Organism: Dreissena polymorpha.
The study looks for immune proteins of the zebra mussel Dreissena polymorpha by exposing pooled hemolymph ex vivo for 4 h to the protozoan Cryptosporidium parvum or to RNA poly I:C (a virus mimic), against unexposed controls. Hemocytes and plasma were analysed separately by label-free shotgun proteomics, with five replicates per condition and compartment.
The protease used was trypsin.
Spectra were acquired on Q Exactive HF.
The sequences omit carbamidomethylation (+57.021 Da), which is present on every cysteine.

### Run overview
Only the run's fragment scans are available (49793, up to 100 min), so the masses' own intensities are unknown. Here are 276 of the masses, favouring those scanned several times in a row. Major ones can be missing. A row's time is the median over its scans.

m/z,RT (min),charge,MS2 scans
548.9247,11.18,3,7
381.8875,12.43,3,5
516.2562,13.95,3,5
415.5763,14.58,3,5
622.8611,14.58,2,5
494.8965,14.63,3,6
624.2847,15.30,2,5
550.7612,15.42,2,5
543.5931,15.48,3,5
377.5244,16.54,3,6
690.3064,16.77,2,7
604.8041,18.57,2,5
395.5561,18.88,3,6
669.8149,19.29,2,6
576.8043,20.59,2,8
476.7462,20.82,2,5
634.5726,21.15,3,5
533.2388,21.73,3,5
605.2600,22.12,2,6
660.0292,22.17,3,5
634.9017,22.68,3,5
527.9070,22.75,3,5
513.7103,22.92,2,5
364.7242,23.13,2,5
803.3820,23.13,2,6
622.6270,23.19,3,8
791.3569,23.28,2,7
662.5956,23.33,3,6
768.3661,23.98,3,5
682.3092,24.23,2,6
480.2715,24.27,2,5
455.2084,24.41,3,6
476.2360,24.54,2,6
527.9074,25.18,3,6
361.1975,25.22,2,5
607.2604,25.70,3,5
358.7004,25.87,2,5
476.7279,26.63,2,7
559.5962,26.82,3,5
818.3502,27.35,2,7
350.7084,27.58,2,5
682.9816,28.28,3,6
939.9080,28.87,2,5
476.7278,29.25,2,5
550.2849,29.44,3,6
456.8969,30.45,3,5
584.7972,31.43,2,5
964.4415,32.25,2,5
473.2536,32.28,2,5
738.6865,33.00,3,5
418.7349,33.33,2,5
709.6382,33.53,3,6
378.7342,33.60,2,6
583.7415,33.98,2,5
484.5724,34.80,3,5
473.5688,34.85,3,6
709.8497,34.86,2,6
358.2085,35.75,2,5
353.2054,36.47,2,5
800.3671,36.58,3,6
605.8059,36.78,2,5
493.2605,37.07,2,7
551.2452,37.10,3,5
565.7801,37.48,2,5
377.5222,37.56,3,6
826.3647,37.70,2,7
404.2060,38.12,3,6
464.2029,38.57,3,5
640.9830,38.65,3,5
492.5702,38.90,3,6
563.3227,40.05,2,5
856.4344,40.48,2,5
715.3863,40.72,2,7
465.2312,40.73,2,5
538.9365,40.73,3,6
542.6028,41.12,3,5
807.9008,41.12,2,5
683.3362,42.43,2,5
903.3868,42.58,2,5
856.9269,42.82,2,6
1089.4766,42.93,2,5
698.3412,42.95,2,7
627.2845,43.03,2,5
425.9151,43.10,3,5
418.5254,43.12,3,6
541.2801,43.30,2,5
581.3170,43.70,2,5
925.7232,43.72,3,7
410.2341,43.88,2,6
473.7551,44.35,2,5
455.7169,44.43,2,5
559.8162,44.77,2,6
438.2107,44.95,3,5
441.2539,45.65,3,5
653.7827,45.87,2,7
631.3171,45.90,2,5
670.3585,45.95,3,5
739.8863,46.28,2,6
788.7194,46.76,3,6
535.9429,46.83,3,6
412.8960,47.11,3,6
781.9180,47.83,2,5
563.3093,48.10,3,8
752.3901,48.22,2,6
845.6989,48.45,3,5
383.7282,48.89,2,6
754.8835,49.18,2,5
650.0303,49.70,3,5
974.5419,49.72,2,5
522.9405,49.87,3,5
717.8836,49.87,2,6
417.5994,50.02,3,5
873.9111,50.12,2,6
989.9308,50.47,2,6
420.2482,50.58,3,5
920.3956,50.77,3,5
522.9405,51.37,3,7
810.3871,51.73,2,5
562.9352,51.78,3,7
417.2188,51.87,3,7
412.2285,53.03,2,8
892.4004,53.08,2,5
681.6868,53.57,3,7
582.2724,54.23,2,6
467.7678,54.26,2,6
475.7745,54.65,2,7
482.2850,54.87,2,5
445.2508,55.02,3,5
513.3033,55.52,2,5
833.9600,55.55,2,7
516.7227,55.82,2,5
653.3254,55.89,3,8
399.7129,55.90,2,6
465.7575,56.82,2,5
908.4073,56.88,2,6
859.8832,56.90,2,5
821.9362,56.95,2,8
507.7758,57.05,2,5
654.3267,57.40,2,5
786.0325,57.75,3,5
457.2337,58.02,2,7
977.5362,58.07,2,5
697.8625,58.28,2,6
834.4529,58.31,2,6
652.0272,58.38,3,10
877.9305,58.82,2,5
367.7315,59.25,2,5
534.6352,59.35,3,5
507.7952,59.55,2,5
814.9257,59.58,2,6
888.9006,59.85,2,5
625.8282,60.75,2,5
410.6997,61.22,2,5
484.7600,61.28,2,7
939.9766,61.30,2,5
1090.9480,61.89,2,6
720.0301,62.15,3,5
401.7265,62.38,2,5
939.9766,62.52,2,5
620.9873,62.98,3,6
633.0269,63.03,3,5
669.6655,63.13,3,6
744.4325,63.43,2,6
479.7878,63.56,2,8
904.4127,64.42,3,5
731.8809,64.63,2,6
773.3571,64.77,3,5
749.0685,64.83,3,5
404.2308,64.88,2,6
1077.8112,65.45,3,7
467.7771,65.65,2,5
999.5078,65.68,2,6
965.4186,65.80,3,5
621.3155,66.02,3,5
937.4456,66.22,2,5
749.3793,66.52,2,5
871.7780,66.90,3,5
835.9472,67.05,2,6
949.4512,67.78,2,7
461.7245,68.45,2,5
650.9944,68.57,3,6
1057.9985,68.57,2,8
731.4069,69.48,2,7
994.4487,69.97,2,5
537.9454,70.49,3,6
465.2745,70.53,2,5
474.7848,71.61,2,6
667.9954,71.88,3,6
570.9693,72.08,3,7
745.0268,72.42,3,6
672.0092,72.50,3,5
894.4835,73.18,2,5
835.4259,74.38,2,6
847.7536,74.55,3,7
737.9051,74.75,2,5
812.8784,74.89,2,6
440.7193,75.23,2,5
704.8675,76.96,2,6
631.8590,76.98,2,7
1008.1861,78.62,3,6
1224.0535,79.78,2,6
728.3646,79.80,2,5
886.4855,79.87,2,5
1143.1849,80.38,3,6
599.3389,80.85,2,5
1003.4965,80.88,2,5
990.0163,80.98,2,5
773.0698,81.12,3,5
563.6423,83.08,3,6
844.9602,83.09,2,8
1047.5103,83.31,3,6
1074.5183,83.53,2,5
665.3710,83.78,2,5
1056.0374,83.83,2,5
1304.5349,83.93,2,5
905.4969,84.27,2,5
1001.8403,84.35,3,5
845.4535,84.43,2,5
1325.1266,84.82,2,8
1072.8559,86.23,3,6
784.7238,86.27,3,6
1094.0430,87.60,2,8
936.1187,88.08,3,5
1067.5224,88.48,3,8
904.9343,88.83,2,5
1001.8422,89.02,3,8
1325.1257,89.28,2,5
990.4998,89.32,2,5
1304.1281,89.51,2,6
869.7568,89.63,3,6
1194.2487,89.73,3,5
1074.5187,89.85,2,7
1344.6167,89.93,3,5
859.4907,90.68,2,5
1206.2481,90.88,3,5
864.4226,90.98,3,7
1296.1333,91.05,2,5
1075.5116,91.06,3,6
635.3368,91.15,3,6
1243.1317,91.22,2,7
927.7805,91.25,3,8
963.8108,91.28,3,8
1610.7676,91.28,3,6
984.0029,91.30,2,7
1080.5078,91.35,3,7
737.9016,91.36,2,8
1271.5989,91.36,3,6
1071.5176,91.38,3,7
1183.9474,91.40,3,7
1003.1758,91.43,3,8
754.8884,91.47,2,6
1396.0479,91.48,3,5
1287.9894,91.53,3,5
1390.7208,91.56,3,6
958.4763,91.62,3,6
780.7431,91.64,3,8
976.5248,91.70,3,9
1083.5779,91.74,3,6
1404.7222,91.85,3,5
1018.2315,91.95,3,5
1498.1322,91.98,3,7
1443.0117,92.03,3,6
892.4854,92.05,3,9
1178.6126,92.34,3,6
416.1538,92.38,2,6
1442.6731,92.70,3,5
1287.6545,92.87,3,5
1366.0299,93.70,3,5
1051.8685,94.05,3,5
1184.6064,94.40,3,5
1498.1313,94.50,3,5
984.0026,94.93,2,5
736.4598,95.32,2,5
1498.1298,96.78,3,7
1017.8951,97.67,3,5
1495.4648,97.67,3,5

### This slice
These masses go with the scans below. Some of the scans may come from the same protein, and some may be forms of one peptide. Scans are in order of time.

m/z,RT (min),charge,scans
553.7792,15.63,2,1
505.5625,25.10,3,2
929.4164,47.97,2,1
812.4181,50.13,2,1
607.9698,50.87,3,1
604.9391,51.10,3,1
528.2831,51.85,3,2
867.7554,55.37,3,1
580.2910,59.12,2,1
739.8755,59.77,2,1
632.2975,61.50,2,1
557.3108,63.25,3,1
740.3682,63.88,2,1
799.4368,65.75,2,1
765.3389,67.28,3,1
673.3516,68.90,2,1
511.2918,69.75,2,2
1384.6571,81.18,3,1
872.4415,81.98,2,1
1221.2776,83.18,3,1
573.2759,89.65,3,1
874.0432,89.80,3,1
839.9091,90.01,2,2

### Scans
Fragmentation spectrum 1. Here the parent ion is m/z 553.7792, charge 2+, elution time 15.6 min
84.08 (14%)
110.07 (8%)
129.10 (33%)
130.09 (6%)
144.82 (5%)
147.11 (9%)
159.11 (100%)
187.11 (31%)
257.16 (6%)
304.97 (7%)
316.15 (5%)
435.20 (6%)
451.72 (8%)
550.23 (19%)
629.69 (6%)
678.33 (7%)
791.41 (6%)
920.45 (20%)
Fragment assignments: y1 +K = 147.11 | y3 +CQ = 435.20 | y4 +D = 550.23 | y5 +K = 678.33 | y6 +L = 791.41 | y7 +E = 920.45 | b2 +SV = 187.11 | b3 +E = 316.15 | y1-H2O = 129.10 | y1-NH3 = 130.09 | y2-H2O = 257.16 | y7-H2O^2 = 451.72 | a2 = 159.11 | immonium K-NH3 = 84.08
Shortlist:
1. SVELKDCQK	99%

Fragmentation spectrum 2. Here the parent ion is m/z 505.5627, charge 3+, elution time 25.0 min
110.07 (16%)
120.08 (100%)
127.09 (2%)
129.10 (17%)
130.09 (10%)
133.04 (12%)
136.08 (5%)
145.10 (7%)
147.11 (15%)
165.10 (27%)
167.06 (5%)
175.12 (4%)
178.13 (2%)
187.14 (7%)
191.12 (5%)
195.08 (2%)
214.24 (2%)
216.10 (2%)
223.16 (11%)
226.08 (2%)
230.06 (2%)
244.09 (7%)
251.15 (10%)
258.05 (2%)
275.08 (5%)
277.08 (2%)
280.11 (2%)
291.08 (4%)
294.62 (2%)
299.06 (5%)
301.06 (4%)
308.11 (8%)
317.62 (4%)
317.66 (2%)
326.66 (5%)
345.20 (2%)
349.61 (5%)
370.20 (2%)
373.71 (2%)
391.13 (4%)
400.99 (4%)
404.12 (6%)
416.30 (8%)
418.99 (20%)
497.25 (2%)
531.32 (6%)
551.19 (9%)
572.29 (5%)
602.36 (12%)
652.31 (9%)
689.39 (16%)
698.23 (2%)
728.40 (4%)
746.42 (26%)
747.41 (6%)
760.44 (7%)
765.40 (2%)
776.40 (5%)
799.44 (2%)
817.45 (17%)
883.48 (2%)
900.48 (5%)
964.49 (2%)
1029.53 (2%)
Fragment assignments: no assignments
Shortlist: unassigned

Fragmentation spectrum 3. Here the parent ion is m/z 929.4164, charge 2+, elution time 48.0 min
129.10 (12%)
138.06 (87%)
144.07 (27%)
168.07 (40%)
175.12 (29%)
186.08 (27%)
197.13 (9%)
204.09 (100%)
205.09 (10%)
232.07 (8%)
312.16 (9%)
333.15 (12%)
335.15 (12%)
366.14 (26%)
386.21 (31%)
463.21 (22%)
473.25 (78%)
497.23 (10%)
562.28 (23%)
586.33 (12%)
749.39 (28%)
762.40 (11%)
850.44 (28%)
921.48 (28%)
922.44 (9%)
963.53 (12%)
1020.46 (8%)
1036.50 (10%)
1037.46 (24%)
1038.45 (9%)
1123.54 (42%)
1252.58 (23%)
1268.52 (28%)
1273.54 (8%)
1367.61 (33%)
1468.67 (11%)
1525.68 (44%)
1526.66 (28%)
Fragment assignments: y1 +R = 175.12 | y3 +PN = 386.21 | y4 +S = 473.25 | y5 +I = 586.33 | y6 +Y = 749.39 | y7 +T = 850.44 | y8 +A = 921.48 | y9 +D = 1036.50 | y10 +S = 1123.54 | y10^2 = 562.28 | y11 +E = 1252.58 | y12 +D = 1367.61 | y13 +T = 1468.67 | y14 +G = 1525.68 | b2 +FG = 205.09 | b3 +Q = 333.15
Shortlist:
1. FGQGTDESDATYISPNR	99%

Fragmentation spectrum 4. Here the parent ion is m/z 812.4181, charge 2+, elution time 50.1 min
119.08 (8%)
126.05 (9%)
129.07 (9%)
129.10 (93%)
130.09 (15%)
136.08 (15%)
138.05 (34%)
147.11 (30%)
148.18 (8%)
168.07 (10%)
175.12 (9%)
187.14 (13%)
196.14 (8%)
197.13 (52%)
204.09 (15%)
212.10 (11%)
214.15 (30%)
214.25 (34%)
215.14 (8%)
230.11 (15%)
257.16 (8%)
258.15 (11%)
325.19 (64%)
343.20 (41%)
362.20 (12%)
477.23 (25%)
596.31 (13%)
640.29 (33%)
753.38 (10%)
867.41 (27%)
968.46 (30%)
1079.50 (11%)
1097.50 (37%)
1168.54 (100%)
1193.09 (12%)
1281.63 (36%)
Fragment assignments: y1 +K = 147.11 | y3 +SQ = 362.20 | y4 +D = 477.23 | y5 +Y = 640.29 | y6 +I = 753.38 | y7 +N = 867.41 | y8 +T = 968.46 | y9 +E = 1097.50 | y10 +A = 1168.54 | y11 +I = 1281.63 | b2 +LT = 215.14 | b3 +Q = 343.20 | y1-H2O = 129.10 | y1-NH3 = 130.09 | y2-H2O = 257.16 | y2-NH3 = 258.15 | y9-H2O = 1079.50 | b2-H2O = 197.13 | b3-H2O = 325.19 | a2 = 187.14 | internal TQ-H2O = 212.10 | internal TQ = 230.11 | immonium Y = 136.08
Shortlist:
1. LTQIAETNIYDSQK	99%

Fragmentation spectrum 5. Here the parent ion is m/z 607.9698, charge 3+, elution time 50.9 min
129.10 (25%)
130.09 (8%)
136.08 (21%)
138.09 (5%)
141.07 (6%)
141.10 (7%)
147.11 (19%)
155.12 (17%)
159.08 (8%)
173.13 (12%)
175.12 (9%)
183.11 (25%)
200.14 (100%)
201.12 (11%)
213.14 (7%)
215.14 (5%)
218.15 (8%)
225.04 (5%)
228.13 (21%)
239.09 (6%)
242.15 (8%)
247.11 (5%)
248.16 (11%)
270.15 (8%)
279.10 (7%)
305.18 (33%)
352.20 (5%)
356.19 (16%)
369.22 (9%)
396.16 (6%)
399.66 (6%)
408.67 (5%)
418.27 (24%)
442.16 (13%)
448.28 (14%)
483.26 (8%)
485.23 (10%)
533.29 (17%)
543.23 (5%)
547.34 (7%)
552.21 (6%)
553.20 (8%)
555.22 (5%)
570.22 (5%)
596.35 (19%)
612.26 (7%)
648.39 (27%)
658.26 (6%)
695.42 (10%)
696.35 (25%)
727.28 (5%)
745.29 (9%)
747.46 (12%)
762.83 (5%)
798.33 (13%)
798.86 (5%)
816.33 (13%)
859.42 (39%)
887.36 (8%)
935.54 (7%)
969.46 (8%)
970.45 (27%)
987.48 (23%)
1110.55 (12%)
Fragment assignments: y1 +K = 147.11 | y2 +T = 248.16 | y4 +SL = 448.28 | y5 +V = 547.34 | y6 +T = 648.39 | y7 +V = 747.46 | y9 +ST = 935.54 | b4 = 396.16 | b5 +F = 543.23 | b6 +D = 658.26 | b7 +S = 745.29 | b8 +A = 816.33 | b8^2 = 408.67 | b9 +A = 887.36 | y1-H2O = 129.10 | y1-NH3 = 130.09 | y17-NH3^2 = 859.42 | b7-H2O = 727.28 | b8-H2O^2 = 399.66
Shortlist:
1. SGHNFDSAASTVTVSLTK	99%

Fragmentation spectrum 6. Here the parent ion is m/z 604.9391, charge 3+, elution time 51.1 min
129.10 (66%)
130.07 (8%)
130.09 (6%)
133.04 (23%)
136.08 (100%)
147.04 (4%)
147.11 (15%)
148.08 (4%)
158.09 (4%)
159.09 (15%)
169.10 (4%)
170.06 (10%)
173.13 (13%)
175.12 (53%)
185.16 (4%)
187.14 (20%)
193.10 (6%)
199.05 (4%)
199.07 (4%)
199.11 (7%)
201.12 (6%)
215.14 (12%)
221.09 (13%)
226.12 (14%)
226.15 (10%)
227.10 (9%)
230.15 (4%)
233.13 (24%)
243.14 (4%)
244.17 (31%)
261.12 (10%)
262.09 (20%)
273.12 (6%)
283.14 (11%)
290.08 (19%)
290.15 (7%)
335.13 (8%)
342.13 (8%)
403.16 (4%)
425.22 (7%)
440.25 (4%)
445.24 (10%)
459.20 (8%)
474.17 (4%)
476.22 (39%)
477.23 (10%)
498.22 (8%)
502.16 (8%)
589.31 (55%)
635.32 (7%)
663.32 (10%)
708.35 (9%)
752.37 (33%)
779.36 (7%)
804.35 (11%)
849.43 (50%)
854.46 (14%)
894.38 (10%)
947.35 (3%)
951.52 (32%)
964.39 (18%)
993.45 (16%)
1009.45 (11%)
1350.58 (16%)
Fragment assignments: y1 +R = 175.12 | y2 +D = 290.15 | y4 +LW = 589.31 | y5 +Y = 752.37 | y6 +P = 849.43 | y6^2 = 425.22 | y7 +C = 1009.45 | y10 +PED = 1350.58 | b2 +YG = 221.09 | b3 +N = 335.13 | b7 = 804.35 | b8 +C = 964.39 | y1-NH3 = 158.09 | y2-NH3 = 273.12 | y3-NH3 = 459.20 | b8-NH3 = 947.35 | a2 = 193.10 | internal PE-CO = 199.11 | internal KP = 226.15 | internal PE = 227.10 | internal PY-CO = 233.13 | internal NK = 243.14 | internal PY = 261.12 | internal PED = 342.13 | internal PEDC = 502.16 | immonium C(cam) = 133.04 | immonium Y = 136.08 | immonium W = 159.09
Shortlist:
1. YGNKPEDCPYLWDR	99%

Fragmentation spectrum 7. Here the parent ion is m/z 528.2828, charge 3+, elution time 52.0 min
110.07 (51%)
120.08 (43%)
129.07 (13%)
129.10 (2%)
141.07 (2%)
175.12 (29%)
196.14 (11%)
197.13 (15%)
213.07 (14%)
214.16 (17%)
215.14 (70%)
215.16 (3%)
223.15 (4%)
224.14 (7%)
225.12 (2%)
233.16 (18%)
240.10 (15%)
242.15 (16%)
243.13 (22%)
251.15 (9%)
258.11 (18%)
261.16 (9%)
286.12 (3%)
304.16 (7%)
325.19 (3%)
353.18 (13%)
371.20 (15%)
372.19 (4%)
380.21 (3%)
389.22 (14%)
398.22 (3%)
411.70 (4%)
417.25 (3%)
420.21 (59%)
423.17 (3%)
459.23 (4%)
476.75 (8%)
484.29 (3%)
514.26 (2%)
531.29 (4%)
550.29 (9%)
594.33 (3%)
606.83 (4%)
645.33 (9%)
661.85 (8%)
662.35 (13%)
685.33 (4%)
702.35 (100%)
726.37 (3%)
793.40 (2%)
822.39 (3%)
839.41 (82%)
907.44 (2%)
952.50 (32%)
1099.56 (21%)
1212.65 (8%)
Fragment assignments: no assignments
Shortlist: unidentified

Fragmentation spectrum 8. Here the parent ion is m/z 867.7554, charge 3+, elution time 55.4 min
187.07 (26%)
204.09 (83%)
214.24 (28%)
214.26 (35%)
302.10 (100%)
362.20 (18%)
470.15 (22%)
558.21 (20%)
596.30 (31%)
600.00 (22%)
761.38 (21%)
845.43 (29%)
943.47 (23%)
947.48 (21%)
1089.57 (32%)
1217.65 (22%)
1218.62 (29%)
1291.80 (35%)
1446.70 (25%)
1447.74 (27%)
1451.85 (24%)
Fragment assignments: y3 +SQK = 362.20 | y5 +YA = 596.30 | y8 +THI = 947.48 | y10 +AA = 1089.57 | y11 +Q = 1217.65 | b2 +AD = 187.07 | b3 +D = 302.10 | b6 +ANA = 558.21 | b5-NH3 = 470.15
Shortlist:
1. ADDANAEGQGILTQQAATHIYASQK	90%

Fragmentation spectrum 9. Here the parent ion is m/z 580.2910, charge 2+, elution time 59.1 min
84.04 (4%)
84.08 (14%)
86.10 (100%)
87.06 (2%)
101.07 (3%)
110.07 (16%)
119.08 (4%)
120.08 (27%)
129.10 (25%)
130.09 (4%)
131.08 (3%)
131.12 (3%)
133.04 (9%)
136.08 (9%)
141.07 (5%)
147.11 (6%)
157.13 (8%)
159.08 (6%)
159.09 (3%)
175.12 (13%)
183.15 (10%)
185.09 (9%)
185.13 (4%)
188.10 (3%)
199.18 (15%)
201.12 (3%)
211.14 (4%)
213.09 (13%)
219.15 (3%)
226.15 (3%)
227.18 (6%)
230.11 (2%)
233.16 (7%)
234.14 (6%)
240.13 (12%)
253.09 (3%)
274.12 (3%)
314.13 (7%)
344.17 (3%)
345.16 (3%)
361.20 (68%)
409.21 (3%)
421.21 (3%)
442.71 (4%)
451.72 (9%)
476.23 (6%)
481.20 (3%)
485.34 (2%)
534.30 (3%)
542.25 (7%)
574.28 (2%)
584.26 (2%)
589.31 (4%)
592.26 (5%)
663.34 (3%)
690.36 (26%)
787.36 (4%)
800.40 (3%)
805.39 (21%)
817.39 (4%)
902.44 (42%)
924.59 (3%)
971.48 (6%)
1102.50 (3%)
Fragment assignments: y1 +R = 175.12 | y2 +W = 361.20 | y3 +D = 476.23 | y4 +I = 589.31 | y5 +T = 690.36 | y6 +D = 805.39 | y7 +P = 902.44 | y7^2 = 451.72 | b2 +AS = 159.08 | y2-NH3 = 344.17 | y7-H2O^2 = 442.71 | b2-H2O = 141.07 | b3-H2O = 240.13 | a2 = 131.08 | internal PD-CO = 185.09 | internal PD = 213.09 | internal PDT = 314.13 | internal PDTID = 542.25 | immonium L/I = 86.10 | immonium W = 159.09
Shortlist:
1. ASVPDTIDWR	99%

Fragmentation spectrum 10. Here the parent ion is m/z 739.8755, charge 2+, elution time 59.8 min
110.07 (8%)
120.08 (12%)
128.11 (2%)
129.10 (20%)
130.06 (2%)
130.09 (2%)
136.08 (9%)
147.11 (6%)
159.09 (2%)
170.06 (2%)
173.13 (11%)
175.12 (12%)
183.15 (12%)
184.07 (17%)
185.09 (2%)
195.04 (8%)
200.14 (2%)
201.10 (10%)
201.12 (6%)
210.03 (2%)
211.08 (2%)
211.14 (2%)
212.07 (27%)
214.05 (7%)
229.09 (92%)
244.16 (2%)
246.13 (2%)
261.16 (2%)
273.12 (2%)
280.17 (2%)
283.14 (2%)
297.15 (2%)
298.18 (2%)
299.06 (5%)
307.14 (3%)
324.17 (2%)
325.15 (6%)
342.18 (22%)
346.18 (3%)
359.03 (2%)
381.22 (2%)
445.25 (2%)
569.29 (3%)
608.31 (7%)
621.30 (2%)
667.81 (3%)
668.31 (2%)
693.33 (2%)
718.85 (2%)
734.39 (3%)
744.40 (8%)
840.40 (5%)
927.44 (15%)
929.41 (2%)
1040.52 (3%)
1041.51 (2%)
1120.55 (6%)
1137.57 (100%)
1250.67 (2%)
Fragment assignments: y1 +R = 175.12 | y3 +NG = 346.18 | y4 +V = 445.25 | y5 +Y = 608.31 | y7 +TM = 840.40 | y8 +S = 927.44 | y9 +L = 1040.52 | y10 +P = 1137.57 | y10^2 = 569.29 | y11 +I = 1250.67 | b2 +NN = 229.09 | b3 +I = 342.18 | y10-NH3 = 1120.55 | b2-H2O = 211.08 | b2-NH3 = 212.07 | b3-H2O = 324.17 | b3-NH3 = 325.15 | a2 = 201.10 | internal LS-CO = 173.13 | internal IP-CO = 183.15 | internal LS = 201.12 | internal IP = 211.14 | internal PLS-H2O = 280.17 | internal PLS = 298.18 | immonium Y = 136.08
Shortlist:
1. NNIPLSTMYVNGR	99%

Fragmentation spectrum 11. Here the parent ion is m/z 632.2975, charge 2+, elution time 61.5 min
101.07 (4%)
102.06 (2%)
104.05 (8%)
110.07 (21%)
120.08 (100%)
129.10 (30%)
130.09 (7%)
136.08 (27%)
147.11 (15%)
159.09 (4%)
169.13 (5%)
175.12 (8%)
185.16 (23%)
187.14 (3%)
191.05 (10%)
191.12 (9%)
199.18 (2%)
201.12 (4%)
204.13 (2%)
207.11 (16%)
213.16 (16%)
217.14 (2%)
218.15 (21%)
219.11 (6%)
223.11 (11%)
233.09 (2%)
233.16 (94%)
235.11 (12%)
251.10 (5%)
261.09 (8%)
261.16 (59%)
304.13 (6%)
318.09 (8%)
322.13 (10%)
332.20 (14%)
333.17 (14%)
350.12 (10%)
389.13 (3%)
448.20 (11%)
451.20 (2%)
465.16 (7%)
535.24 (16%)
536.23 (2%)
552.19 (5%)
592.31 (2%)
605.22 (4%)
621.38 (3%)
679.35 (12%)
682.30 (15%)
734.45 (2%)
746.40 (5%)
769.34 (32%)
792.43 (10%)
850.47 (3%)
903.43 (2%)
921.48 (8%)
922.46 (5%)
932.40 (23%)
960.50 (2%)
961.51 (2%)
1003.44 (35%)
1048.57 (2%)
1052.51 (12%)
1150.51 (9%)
Fragment assignments: y1 +K = 147.11 | y2 +A = 218.15 | y3 +D = 333.17 | y4 +D = 448.20 | y5 +S = 535.24 | y6 +F = 682.30 | y7 +S = 769.34 | y8 +Y = 932.40 | y9 +A = 1003.44 | y10 +F = 1150.51 | b2 +IF = 261.16 | b3 +A = 332.20 | y1-H2O = 129.10 | y1-NH3 = 130.09 | y2-NH3 = 201.12 | a2 = 233.16 | internal FA-CO = 191.12 | internal AY-CO = 207.11 | internal FA = 219.11 | internal YS-CO = 223.11 | internal YS-H2O = 233.09 | internal AY = 235.11 | internal YS = 251.10 | internal SDD = 318.09 | internal SDDA = 389.13 | internal FSDD = 465.16 | immonium F = 120.08 | immonium Y = 136.08
Shortlist:
1. IFAYSFSDDAK	99%

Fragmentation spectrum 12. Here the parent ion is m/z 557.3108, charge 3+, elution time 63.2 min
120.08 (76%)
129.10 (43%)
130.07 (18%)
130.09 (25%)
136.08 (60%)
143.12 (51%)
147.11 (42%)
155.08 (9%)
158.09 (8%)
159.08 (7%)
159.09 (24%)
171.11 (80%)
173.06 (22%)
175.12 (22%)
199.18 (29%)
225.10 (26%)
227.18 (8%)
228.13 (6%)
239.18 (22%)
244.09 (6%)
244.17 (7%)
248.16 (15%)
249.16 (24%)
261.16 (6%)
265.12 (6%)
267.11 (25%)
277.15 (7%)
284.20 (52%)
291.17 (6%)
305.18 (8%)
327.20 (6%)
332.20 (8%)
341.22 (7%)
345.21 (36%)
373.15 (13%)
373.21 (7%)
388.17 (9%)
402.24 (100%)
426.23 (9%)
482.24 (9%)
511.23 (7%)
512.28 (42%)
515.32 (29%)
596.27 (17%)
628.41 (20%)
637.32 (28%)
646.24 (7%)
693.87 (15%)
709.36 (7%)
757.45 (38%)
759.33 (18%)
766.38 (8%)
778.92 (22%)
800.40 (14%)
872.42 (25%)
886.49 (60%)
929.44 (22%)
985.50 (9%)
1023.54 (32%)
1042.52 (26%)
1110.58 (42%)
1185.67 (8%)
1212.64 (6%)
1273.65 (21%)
Fragment assignments: y1 +K = 147.11 | y2 +T = 248.16 | y3 +P = 345.21 | y4 +G = 402.24 | y5 +L = 515.32 | y6 +L = 628.41 | y7 +E = 757.45 | y8 +E = 886.49 | y9 +H = 1023.54 | y9^2 = 512.28 | y10 +S = 1110.58 | y11 +Y = 1273.65 | y11^2 = 637.32 | y12^2 +L = 693.87 | y14^2 +GL = 778.92 | b2 +IG = 171.11 | b3 +L = 284.20 | b9 = 1042.52 | y1-H2O = 129.10 | y1-NH3 = 130.09 | y3-H2O = 327.20 | y5-H2O^2 = 249.16 | a2 = 143.12 | internal GP = 155.08 | internal LL-CO = 199.18 | internal SH = 225.10 | internal LL = 227.18 | internal HE = 267.11 | internal LY = 277.15 | immonium Y = 136.08
Shortlist:
1. IGLLYSHEELLGPTK	99%

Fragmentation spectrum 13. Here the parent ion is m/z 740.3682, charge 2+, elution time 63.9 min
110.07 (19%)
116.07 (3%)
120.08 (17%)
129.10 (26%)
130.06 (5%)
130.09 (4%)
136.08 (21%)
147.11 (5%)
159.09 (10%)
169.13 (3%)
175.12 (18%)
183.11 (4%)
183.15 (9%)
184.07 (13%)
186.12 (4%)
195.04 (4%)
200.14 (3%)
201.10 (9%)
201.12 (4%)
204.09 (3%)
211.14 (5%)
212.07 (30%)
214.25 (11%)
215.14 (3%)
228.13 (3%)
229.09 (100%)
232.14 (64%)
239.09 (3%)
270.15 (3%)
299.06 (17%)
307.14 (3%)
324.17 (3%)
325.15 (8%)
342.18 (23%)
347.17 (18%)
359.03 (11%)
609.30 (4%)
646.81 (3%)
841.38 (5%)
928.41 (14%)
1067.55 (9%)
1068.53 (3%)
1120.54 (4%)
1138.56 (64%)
Relative to scan 10, the neutral mass is about 0.99 Da heavier. The peaks in common include scan 10's b2, b3 and y1. Shifted by that mass: that scan's y3 to 347.17, y5 to 609.30, y7 to 841.38, y8 to 928.41, y10 to 1138.56.
Fragment assignments: y1 +R = 175.12 | y2 +G = 232.14 | y3 +N[+0.9840] = 347.17 | y5 +YV = 609.30 | y7 +TM = 841.38 | y8 +S = 928.41 | y10 +PL = 1138.56 | b2 +NN = 229.09 | b3 +I = 342.18 | y10-H2O = 1120.54 | b2-NH3 = 212.07 | b3-H2O = 324.17 | b3-NH3 = 325.15 | a2 = 201.10 | internal LS-H2O = 183.11 | internal IP-CO = 183.15 | internal NI-CO = 200.14 | internal LS = 201.12 | internal IP = 211.14 | internal NI = 228.13 | immonium Y = 136.08
Shortlist:
1. NNIPLSTMYVN[+0.9840]GR	99%

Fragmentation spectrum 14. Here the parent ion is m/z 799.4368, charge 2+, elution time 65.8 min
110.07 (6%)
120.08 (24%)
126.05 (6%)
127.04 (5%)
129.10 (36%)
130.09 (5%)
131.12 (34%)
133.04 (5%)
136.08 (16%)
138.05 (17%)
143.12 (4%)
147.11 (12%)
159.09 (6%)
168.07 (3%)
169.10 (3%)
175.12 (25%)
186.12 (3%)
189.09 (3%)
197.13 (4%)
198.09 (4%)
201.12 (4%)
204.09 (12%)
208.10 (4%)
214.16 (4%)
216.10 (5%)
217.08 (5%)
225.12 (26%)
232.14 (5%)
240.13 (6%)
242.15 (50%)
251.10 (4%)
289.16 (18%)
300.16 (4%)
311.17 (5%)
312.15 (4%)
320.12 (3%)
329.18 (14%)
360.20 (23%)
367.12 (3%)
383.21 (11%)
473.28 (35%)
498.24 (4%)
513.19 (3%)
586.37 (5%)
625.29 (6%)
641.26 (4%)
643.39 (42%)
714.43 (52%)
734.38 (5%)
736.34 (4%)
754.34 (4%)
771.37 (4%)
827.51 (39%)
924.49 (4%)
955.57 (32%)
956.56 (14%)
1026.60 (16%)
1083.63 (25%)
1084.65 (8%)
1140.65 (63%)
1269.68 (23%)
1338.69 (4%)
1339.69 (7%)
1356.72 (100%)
Fragment assignments: y1 +R = 175.12 | y2 +G = 232.14 | y3 +G = 289.16 | y4 +A = 360.20 | y5 +I = 473.28 | y6 +I = 586.37 | y7 +G = 643.39 | y8 +A = 714.43 | y9 +L = 827.51 | y10 +Q = 955.57 | y11 +A = 1026.60 | y12 +G = 1083.63 | y13 +G = 1140.65 | y14 +E = 1269.68 | y15 +S = 1356.72 | b2 +LQ = 242.15 | b3 +S = 329.18 | b8 = 771.37 | y15-NH3 = 1339.69 | y16-NH3^2 = 734.38 | b2-NH3 = 225.12 | b3-H2O = 311.17 | b3-NH3 = 312.15 | b7-H2O = 625.29 | b8-NH3 = 754.34 | a2 = 214.16 | internal SE-CO = 189.09 | internal QS-H2O = 198.09 | internal QS = 216.10 | internal SE = 217.08
Shortlist:
1. LQSEGGAQLAGIIAGGR	99%

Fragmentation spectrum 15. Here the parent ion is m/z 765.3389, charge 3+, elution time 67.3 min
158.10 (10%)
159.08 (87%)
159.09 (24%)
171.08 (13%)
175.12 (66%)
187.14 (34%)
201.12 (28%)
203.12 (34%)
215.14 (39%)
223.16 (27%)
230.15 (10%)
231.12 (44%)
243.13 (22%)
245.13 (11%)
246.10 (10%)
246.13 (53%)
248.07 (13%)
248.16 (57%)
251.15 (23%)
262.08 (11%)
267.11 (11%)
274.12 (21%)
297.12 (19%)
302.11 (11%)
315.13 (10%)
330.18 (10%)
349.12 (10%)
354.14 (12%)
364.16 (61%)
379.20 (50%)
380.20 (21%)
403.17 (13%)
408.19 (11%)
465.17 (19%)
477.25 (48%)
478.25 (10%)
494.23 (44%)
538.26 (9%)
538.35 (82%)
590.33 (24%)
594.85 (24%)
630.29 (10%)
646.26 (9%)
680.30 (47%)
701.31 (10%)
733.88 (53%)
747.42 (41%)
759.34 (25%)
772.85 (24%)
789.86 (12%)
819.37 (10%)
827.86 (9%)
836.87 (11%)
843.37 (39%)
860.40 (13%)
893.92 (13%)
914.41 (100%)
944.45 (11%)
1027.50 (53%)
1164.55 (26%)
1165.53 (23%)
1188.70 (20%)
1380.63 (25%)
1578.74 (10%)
Fragment assignments: no assignments
Shortlist: unassigned

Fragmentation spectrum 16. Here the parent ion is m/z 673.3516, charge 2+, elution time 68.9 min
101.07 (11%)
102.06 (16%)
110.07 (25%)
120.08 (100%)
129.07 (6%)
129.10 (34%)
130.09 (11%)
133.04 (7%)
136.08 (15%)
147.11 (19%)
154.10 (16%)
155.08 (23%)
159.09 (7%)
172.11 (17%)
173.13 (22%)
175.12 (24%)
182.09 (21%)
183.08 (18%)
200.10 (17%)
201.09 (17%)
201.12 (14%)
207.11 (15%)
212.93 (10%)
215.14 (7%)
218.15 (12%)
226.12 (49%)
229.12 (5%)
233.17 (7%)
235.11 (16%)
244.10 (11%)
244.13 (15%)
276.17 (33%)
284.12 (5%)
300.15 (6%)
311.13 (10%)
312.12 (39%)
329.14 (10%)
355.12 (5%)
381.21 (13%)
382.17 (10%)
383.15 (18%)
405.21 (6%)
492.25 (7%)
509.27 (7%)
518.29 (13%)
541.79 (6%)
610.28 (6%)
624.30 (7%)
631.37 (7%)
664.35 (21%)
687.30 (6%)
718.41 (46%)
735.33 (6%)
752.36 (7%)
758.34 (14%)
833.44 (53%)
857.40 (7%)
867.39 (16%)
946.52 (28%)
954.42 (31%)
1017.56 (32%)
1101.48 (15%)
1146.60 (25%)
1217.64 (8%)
Fragment assignments: y1 +R = 175.12 | y2 +T = 276.17 | y3 +E = 405.21 | y4 +L = 518.29 | y5 +L = 631.37 | y6 +S = 718.41 | y7 +D = 833.44 | y8 +L = 946.52 | y9 +A = 1017.56 | y10 +E = 1146.60 | y11 +A = 1217.64 | b2 +QA = 200.10 | b3 +E = 329.14 | b2-H2O = 182.09 | b2-NH3 = 183.08 | b3-H2O = 311.13 | b3-NH3 = 312.12 | b4-H2O = 382.17 | b4-NH3 = 383.15 | b6-H2O = 610.28 | a1 = 101.07 | a2 = 172.11 | parent-H2O^2 = 664.35 | internal SL-CO = 173.13 | internal AE = 201.09 | internal SL = 201.12 | internal LD = 229.12 | internal ALD = 300.15 | immonium E = 102.06
Shortlist:
1. QAEALDSLLETR	99%

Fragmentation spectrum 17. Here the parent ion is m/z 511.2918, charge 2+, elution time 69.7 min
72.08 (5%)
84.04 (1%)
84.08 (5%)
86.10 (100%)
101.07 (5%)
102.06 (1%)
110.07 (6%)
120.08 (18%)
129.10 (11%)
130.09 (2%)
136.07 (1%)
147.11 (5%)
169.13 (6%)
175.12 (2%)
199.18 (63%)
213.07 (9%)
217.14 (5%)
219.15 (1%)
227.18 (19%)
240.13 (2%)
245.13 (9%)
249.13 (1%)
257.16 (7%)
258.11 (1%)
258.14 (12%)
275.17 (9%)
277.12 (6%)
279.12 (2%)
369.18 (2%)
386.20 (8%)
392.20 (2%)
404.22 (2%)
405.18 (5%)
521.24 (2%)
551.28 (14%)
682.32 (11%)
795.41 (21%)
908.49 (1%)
Fragment assignments: y1 +K = 147.11 | y2 +Q = 275.17 | y3 +E = 404.22 | y4 +F = 551.28 | y5 +M = 682.32 | y6 +L = 795.41 | y7 +I = 908.49 | b2 +LI = 227.18 | y1-H2O = 129.10 | y1-NH3 = 130.09 | y2-H2O = 257.16 | y2-NH3 = 258.14 | y3-H2O = 386.20 | a2 = 199.18 | internal LM-CO = 217.14 | internal LM = 245.13 | internal FE-CO = 249.13 | internal FE = 277.12 | internal MF = 279.12 | internal LMF = 392.20 | internal FEQ = 405.18 | internal LMFE = 521.24 | immonium E-H2O = 84.04 | immonium K-NH3 = 84.08 | immonium L/I = 86.10 | immonium Q = 101.07 | immonium E = 102.06 | immonium F = 120.08
Shortlist:
1. LILMFEQK	99%

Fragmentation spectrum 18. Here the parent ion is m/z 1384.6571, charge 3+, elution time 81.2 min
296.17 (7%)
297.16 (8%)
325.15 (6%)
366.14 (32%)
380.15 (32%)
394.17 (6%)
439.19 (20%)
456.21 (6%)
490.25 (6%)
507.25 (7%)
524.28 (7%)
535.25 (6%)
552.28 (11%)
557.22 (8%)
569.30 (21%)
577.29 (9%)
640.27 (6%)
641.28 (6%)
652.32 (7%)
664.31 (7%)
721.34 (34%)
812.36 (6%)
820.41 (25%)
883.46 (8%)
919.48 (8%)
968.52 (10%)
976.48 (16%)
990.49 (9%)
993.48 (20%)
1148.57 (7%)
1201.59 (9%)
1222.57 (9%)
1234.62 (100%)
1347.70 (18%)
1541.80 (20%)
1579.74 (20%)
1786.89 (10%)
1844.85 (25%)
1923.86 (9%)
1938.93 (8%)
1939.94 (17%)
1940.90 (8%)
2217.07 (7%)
Fragment assignments: y4 = 490.25 | y5 +S = 577.29 | y6 +S = 664.31 | y7 +G = 721.34 | y8 +V = 820.41 | y9 +V = 919.48 | y10 +A = 990.49 | y12 +PF = 1234.62 | y13 +L = 1347.70 | y15 +GH = 1541.80 | y17 +MN = 1786.89 | b5 = 456.21 | b6 +I = 569.30 | b9 +YNF = 993.48 | b4-NH3 = 325.15 | b5-NH3 = 439.19 | b6-NH3 = 552.28 | internal PTDDQ = 557.22
Shortlist:
1. ANGVNIYNFPTDDQTVADTNNVMNGHLPFAVVGSSDEVK with an M+2 precursor	25%
2. ANGVNIYNFPTDDQTVADTNNVMN[+0.9840]GHLPFAVVGSSDEVK with an M+1 precursor	25%
3. ANGVNIYNFPTDDQTVADTN[+0.9840]NVMNGHLPFAVVGSSDEVK with an M+1 precursor	20%
4. ANGVNIYNFPTDDQTVADTNN[+0.9840]VMNGHLPFAVVGSSDEVK with an M+1 precursor	15%
5. something unlisted	15%
Either deamidation, or the instrument picked a heavier isotope.

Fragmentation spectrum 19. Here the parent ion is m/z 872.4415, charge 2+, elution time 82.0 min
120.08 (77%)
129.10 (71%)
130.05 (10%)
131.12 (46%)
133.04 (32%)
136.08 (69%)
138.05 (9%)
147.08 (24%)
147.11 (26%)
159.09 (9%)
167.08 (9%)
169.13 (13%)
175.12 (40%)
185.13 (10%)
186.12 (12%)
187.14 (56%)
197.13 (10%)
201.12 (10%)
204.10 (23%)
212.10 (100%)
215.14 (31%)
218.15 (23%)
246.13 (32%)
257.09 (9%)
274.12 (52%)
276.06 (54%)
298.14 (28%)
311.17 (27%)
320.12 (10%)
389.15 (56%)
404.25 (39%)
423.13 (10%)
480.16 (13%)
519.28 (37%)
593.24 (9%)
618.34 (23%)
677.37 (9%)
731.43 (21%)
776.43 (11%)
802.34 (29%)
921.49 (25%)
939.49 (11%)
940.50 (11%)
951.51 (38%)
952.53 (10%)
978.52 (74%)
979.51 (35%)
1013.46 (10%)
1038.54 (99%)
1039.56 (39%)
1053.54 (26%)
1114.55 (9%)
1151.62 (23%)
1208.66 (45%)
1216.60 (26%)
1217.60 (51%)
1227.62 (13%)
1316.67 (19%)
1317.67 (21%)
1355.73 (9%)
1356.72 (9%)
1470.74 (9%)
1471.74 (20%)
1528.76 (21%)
Fragment assignments: y1 +K = 147.11 | y2 +A = 218.15 | y4 +SV = 404.25 | y5 +D = 519.28 | y6 +V = 618.34 | y7 +L = 731.43 | y9 +GY = 951.51 | y10 +S = 1038.54 | y11 +I = 1151.62 | y12 +G = 1208.66 | y13 +F = 1355.73 | y14 +D = 1470.74 | b2 +LC = 274.12 | b3 +D = 389.15 | b5 +FG = 593.24 | y1-H2O = 129.10 | y2-NH3 = 201.12 | a2 = 246.13 | internal DFG = 320.12 | internal CDF = 423.13 | internal CDFG = 480.16 | immonium F = 120.08 | immonium C(cam) = 133.04 | immonium Y = 136.08 | y13 13C = 1356.72
Shortlist:
1. LCDFGISGYLVDSVAK	90%

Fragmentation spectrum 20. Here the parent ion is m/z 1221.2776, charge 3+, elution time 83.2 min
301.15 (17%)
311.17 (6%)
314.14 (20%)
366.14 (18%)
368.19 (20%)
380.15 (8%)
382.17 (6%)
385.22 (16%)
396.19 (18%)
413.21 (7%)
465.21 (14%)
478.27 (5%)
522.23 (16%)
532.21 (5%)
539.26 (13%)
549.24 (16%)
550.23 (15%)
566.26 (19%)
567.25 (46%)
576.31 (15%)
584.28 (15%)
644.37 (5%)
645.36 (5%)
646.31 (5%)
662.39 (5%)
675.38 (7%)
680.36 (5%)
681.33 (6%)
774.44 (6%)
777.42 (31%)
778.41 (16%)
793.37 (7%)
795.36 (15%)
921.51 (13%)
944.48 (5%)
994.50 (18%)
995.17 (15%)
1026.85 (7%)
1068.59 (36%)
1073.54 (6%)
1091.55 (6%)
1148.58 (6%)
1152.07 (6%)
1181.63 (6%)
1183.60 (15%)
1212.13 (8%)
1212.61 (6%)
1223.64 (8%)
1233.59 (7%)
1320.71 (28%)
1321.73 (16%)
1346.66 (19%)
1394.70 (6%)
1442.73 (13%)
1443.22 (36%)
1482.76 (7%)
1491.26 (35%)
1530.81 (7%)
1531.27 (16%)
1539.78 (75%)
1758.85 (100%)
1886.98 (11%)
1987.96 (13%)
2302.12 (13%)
Fragment assignments: y5 = 576.31 | y6 +V = 675.38 | y7 +V = 774.44 | y8 +F = 921.51 | y9 +F = 1068.59 | y10 +D = 1183.60 | y11 +Y = 1346.66 | y14 +PEW = 1758.85 | y16 +TK = 1987.96 | y16^2 = 994.50 | y19 +NTV = 2302.12 | y25^2 = 1442.73 | y26^2 +P = 1491.26 | y27^2 +P = 1539.78 | b4 = 314.14 | b5 +V = 413.21 | b7 +GN = 584.28 | b8 +P = 681.33 | y26-NH3^2 = 1482.76 | y27-NH3^2 = 1531.27 | b5-NH3 = 396.19 | b7-H2O = 566.26 | b7-NH3 = 567.25 | b20-NH3 = 1886.98 | a5 = 385.22 | internal VGNP = 368.19 | y25^2 13C = 1443.22
Shortlist:
1. AGQGVGNPPPGTVIDNTVTKPEWYDFFVVSQSVR	90%

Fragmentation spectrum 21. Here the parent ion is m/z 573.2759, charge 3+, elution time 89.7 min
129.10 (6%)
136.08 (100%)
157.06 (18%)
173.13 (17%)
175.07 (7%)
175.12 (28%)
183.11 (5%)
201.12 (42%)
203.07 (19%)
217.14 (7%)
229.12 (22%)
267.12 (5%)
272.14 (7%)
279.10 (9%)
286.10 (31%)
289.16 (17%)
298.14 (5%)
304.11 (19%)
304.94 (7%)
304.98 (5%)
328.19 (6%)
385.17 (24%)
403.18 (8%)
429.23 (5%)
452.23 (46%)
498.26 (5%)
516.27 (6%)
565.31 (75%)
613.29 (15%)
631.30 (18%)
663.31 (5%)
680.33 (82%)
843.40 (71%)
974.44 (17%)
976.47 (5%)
Fragment assignments: y1 +R = 175.12 | y2 +N = 289.16 | y3 +Y = 452.23 | y4 +L = 565.31 | y5 +D = 680.33 | y6 +Y = 843.40 | y7 +M = 974.44 | b2 +SD = 203.07 | b3 +T = 304.11 | b4 +V = 403.18 | b5 +L = 516.27 | b6 +D = 631.30 | y2-NH3 = 272.14 | y5-NH3 = 663.31 | b3-H2O = 286.10 | b4-H2O = 385.17 | b5-H2O = 498.26 | b6-H2O = 613.29 | a2 = 175.07 | internal TV-CO = 173.13 | internal TV-H2O = 183.11 | internal TV = 201.12 | internal LD = 229.12 | internal YD = 279.10 | internal VLD = 328.19 | internal DTVL = 429.23 | immonium Y = 136.08
Shortlist:
1. SDTVLDIMYDLYNR	99%

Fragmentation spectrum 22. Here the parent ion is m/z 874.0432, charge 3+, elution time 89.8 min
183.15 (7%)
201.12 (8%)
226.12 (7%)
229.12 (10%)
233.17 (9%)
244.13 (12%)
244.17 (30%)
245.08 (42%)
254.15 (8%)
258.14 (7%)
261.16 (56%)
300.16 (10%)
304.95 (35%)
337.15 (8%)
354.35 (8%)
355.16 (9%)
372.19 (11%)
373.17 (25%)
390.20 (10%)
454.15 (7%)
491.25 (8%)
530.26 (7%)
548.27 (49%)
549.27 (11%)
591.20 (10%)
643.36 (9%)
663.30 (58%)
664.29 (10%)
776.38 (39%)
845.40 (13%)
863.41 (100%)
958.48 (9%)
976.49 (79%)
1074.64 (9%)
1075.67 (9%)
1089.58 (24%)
Fragment assignments: no assignments
Shortlist: no confident match

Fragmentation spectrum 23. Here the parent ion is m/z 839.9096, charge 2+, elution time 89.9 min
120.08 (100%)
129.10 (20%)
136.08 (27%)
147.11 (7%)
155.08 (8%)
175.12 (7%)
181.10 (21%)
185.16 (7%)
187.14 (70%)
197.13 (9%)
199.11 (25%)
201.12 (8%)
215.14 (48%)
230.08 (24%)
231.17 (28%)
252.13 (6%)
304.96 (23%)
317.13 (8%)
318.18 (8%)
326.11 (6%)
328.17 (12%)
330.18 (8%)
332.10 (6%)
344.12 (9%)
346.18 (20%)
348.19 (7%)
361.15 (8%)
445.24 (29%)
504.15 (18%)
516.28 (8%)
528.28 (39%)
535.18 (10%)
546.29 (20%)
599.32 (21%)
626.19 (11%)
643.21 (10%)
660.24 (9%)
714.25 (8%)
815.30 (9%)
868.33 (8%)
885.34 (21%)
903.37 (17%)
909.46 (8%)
Fragment assignments: y2 +LV = 231.17 | b2 +DN = 230.08 | b3 +N = 344.12 | b4 +C = 504.15 | b6 +GV = 660.24 | b9 +ATA = 903.37 | b3-H2O = 326.11 | b6-NH3 = 643.21 | b7-NH3 = 714.25 | b8-NH3 = 815.30 | b9-H2O = 885.34 | internal CGV = 317.13 | internal PTF-H2O = 328.17 | internal TFV-H2O = 330.18 | internal NCG = 332.10 | internal PTF = 346.18 | internal TFV = 348.19 | internal PTFV = 445.24 | internal PTFVT = 546.29 | immonium F = 120.08
Shortlist:
1. DNNCGVATAPTFVTLV	90%

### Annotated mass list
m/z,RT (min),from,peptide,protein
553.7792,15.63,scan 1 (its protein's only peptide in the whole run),SVELKDCQK,Uncharacterized protein (A0A9D4JGD4) (rests on one peptide)
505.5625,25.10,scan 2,unknown,-
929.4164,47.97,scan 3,FGQGTDESDATYISPNR,Uncharacterized protein (A0A9D4QMF7)
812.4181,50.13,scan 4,LTQIAETNIYDSQK,Uncharacterized protein (A0A9D3YKC3)
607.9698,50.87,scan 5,SGHNFDSAASTVTVSLTK,C1q domain-containing protein (A0A9D4M417)
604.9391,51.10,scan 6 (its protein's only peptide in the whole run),YGNKPEDCPYLWDR,Glycogen debranching enzyme glucanotransferase domain-containing protein (A0A9D4IKY2) (rests on one peptide)
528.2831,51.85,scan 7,unknown,-
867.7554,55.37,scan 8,ADDANAEGQGILTQQAATHIYASQK,Uncharacterized protein (A0A9D3YKC3)
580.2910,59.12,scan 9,ASVPDTIDWR,Counting factor associated protein D (A0A9D4JHU1)
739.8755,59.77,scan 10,NNIPLSTMYVNGR,C1q domain-containing protein (A0A9D4M417)
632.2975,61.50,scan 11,IFAYSFSDDAK,Uncharacterized protein (A0A9D4FC52)
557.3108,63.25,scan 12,IGLLYSHEELLGPTK,Piwi (A0A9D4J1P3)
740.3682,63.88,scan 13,NNIPLSTMYVN[+0.9840]GR,C1q domain-containing protein (A0A9D4M417)
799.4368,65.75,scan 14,LQSEGGAQLAGIIAGGR,Uncharacterized protein (A0A9D4FC52)
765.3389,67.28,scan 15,unknown,-
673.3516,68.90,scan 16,QAEALDSLLETR,Adenylate kinase (A0A9D4NPM8)
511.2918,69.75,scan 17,LILMFEQK,EF-hand domain-containing protein (A0A9D4CHF6)
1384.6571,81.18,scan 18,ANGVNIYNFPTDDQTVADTNNVMNGHLPFAVVGSSDEVK with an M+2 precursor (uncertain),Septin (A0A9D4IMX2)
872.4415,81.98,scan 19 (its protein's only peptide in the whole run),LCDFGISGYLVDSVAK,mitogen-activated protein kinase kinase (A0A9D4LP16) (rests on one peptide)
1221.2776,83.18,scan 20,AGQGVGNPPPGTVIDNTVTKPEWYDFFVVSQSVR,Piwi (A0A9D4J1P3)
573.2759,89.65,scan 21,SDTVLDIMYDLYNR,Piwi (A0A9D4J1P3)
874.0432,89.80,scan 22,unknown,-
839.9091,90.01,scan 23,DNNCGVATAPTFVTLV,Counting factor associated protein D (A0A9D4JHU1)

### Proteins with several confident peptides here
- Scans 4 and 8: 2 peptides of Uncharacterized protein (DPMN_074710, A0A9D3YKC3). These scans cover residues 96-120 and 147-160 of its 253 residues.
- Scans 5, 10 and 13: 2 peptides of C1q domain-containing protein (DPMN_032099, A0A9D4M417). These scans cover residues 84-114 of its 158 residues.
- Scans 9 and 23: 2 peptides of Counting factor associated protein D (DPMN_137614, A0A9D4JHU1). These scans cover residues 332-341 and 538-553 of its 553 residues.
- Scans 11 and 14: 2 peptides of Uncharacterized protein (DPMN_148574, A0A9D4FC52). These scans cover residues 162-178 and 290-300 of its 342 residues.
- Scans 12, 20 and 21: 3 peptides of Piwi (DPMN_150059, A0A9D4J1P3). These scans cover residues 214-228, 344-357 and 820-853 of its 929 residues.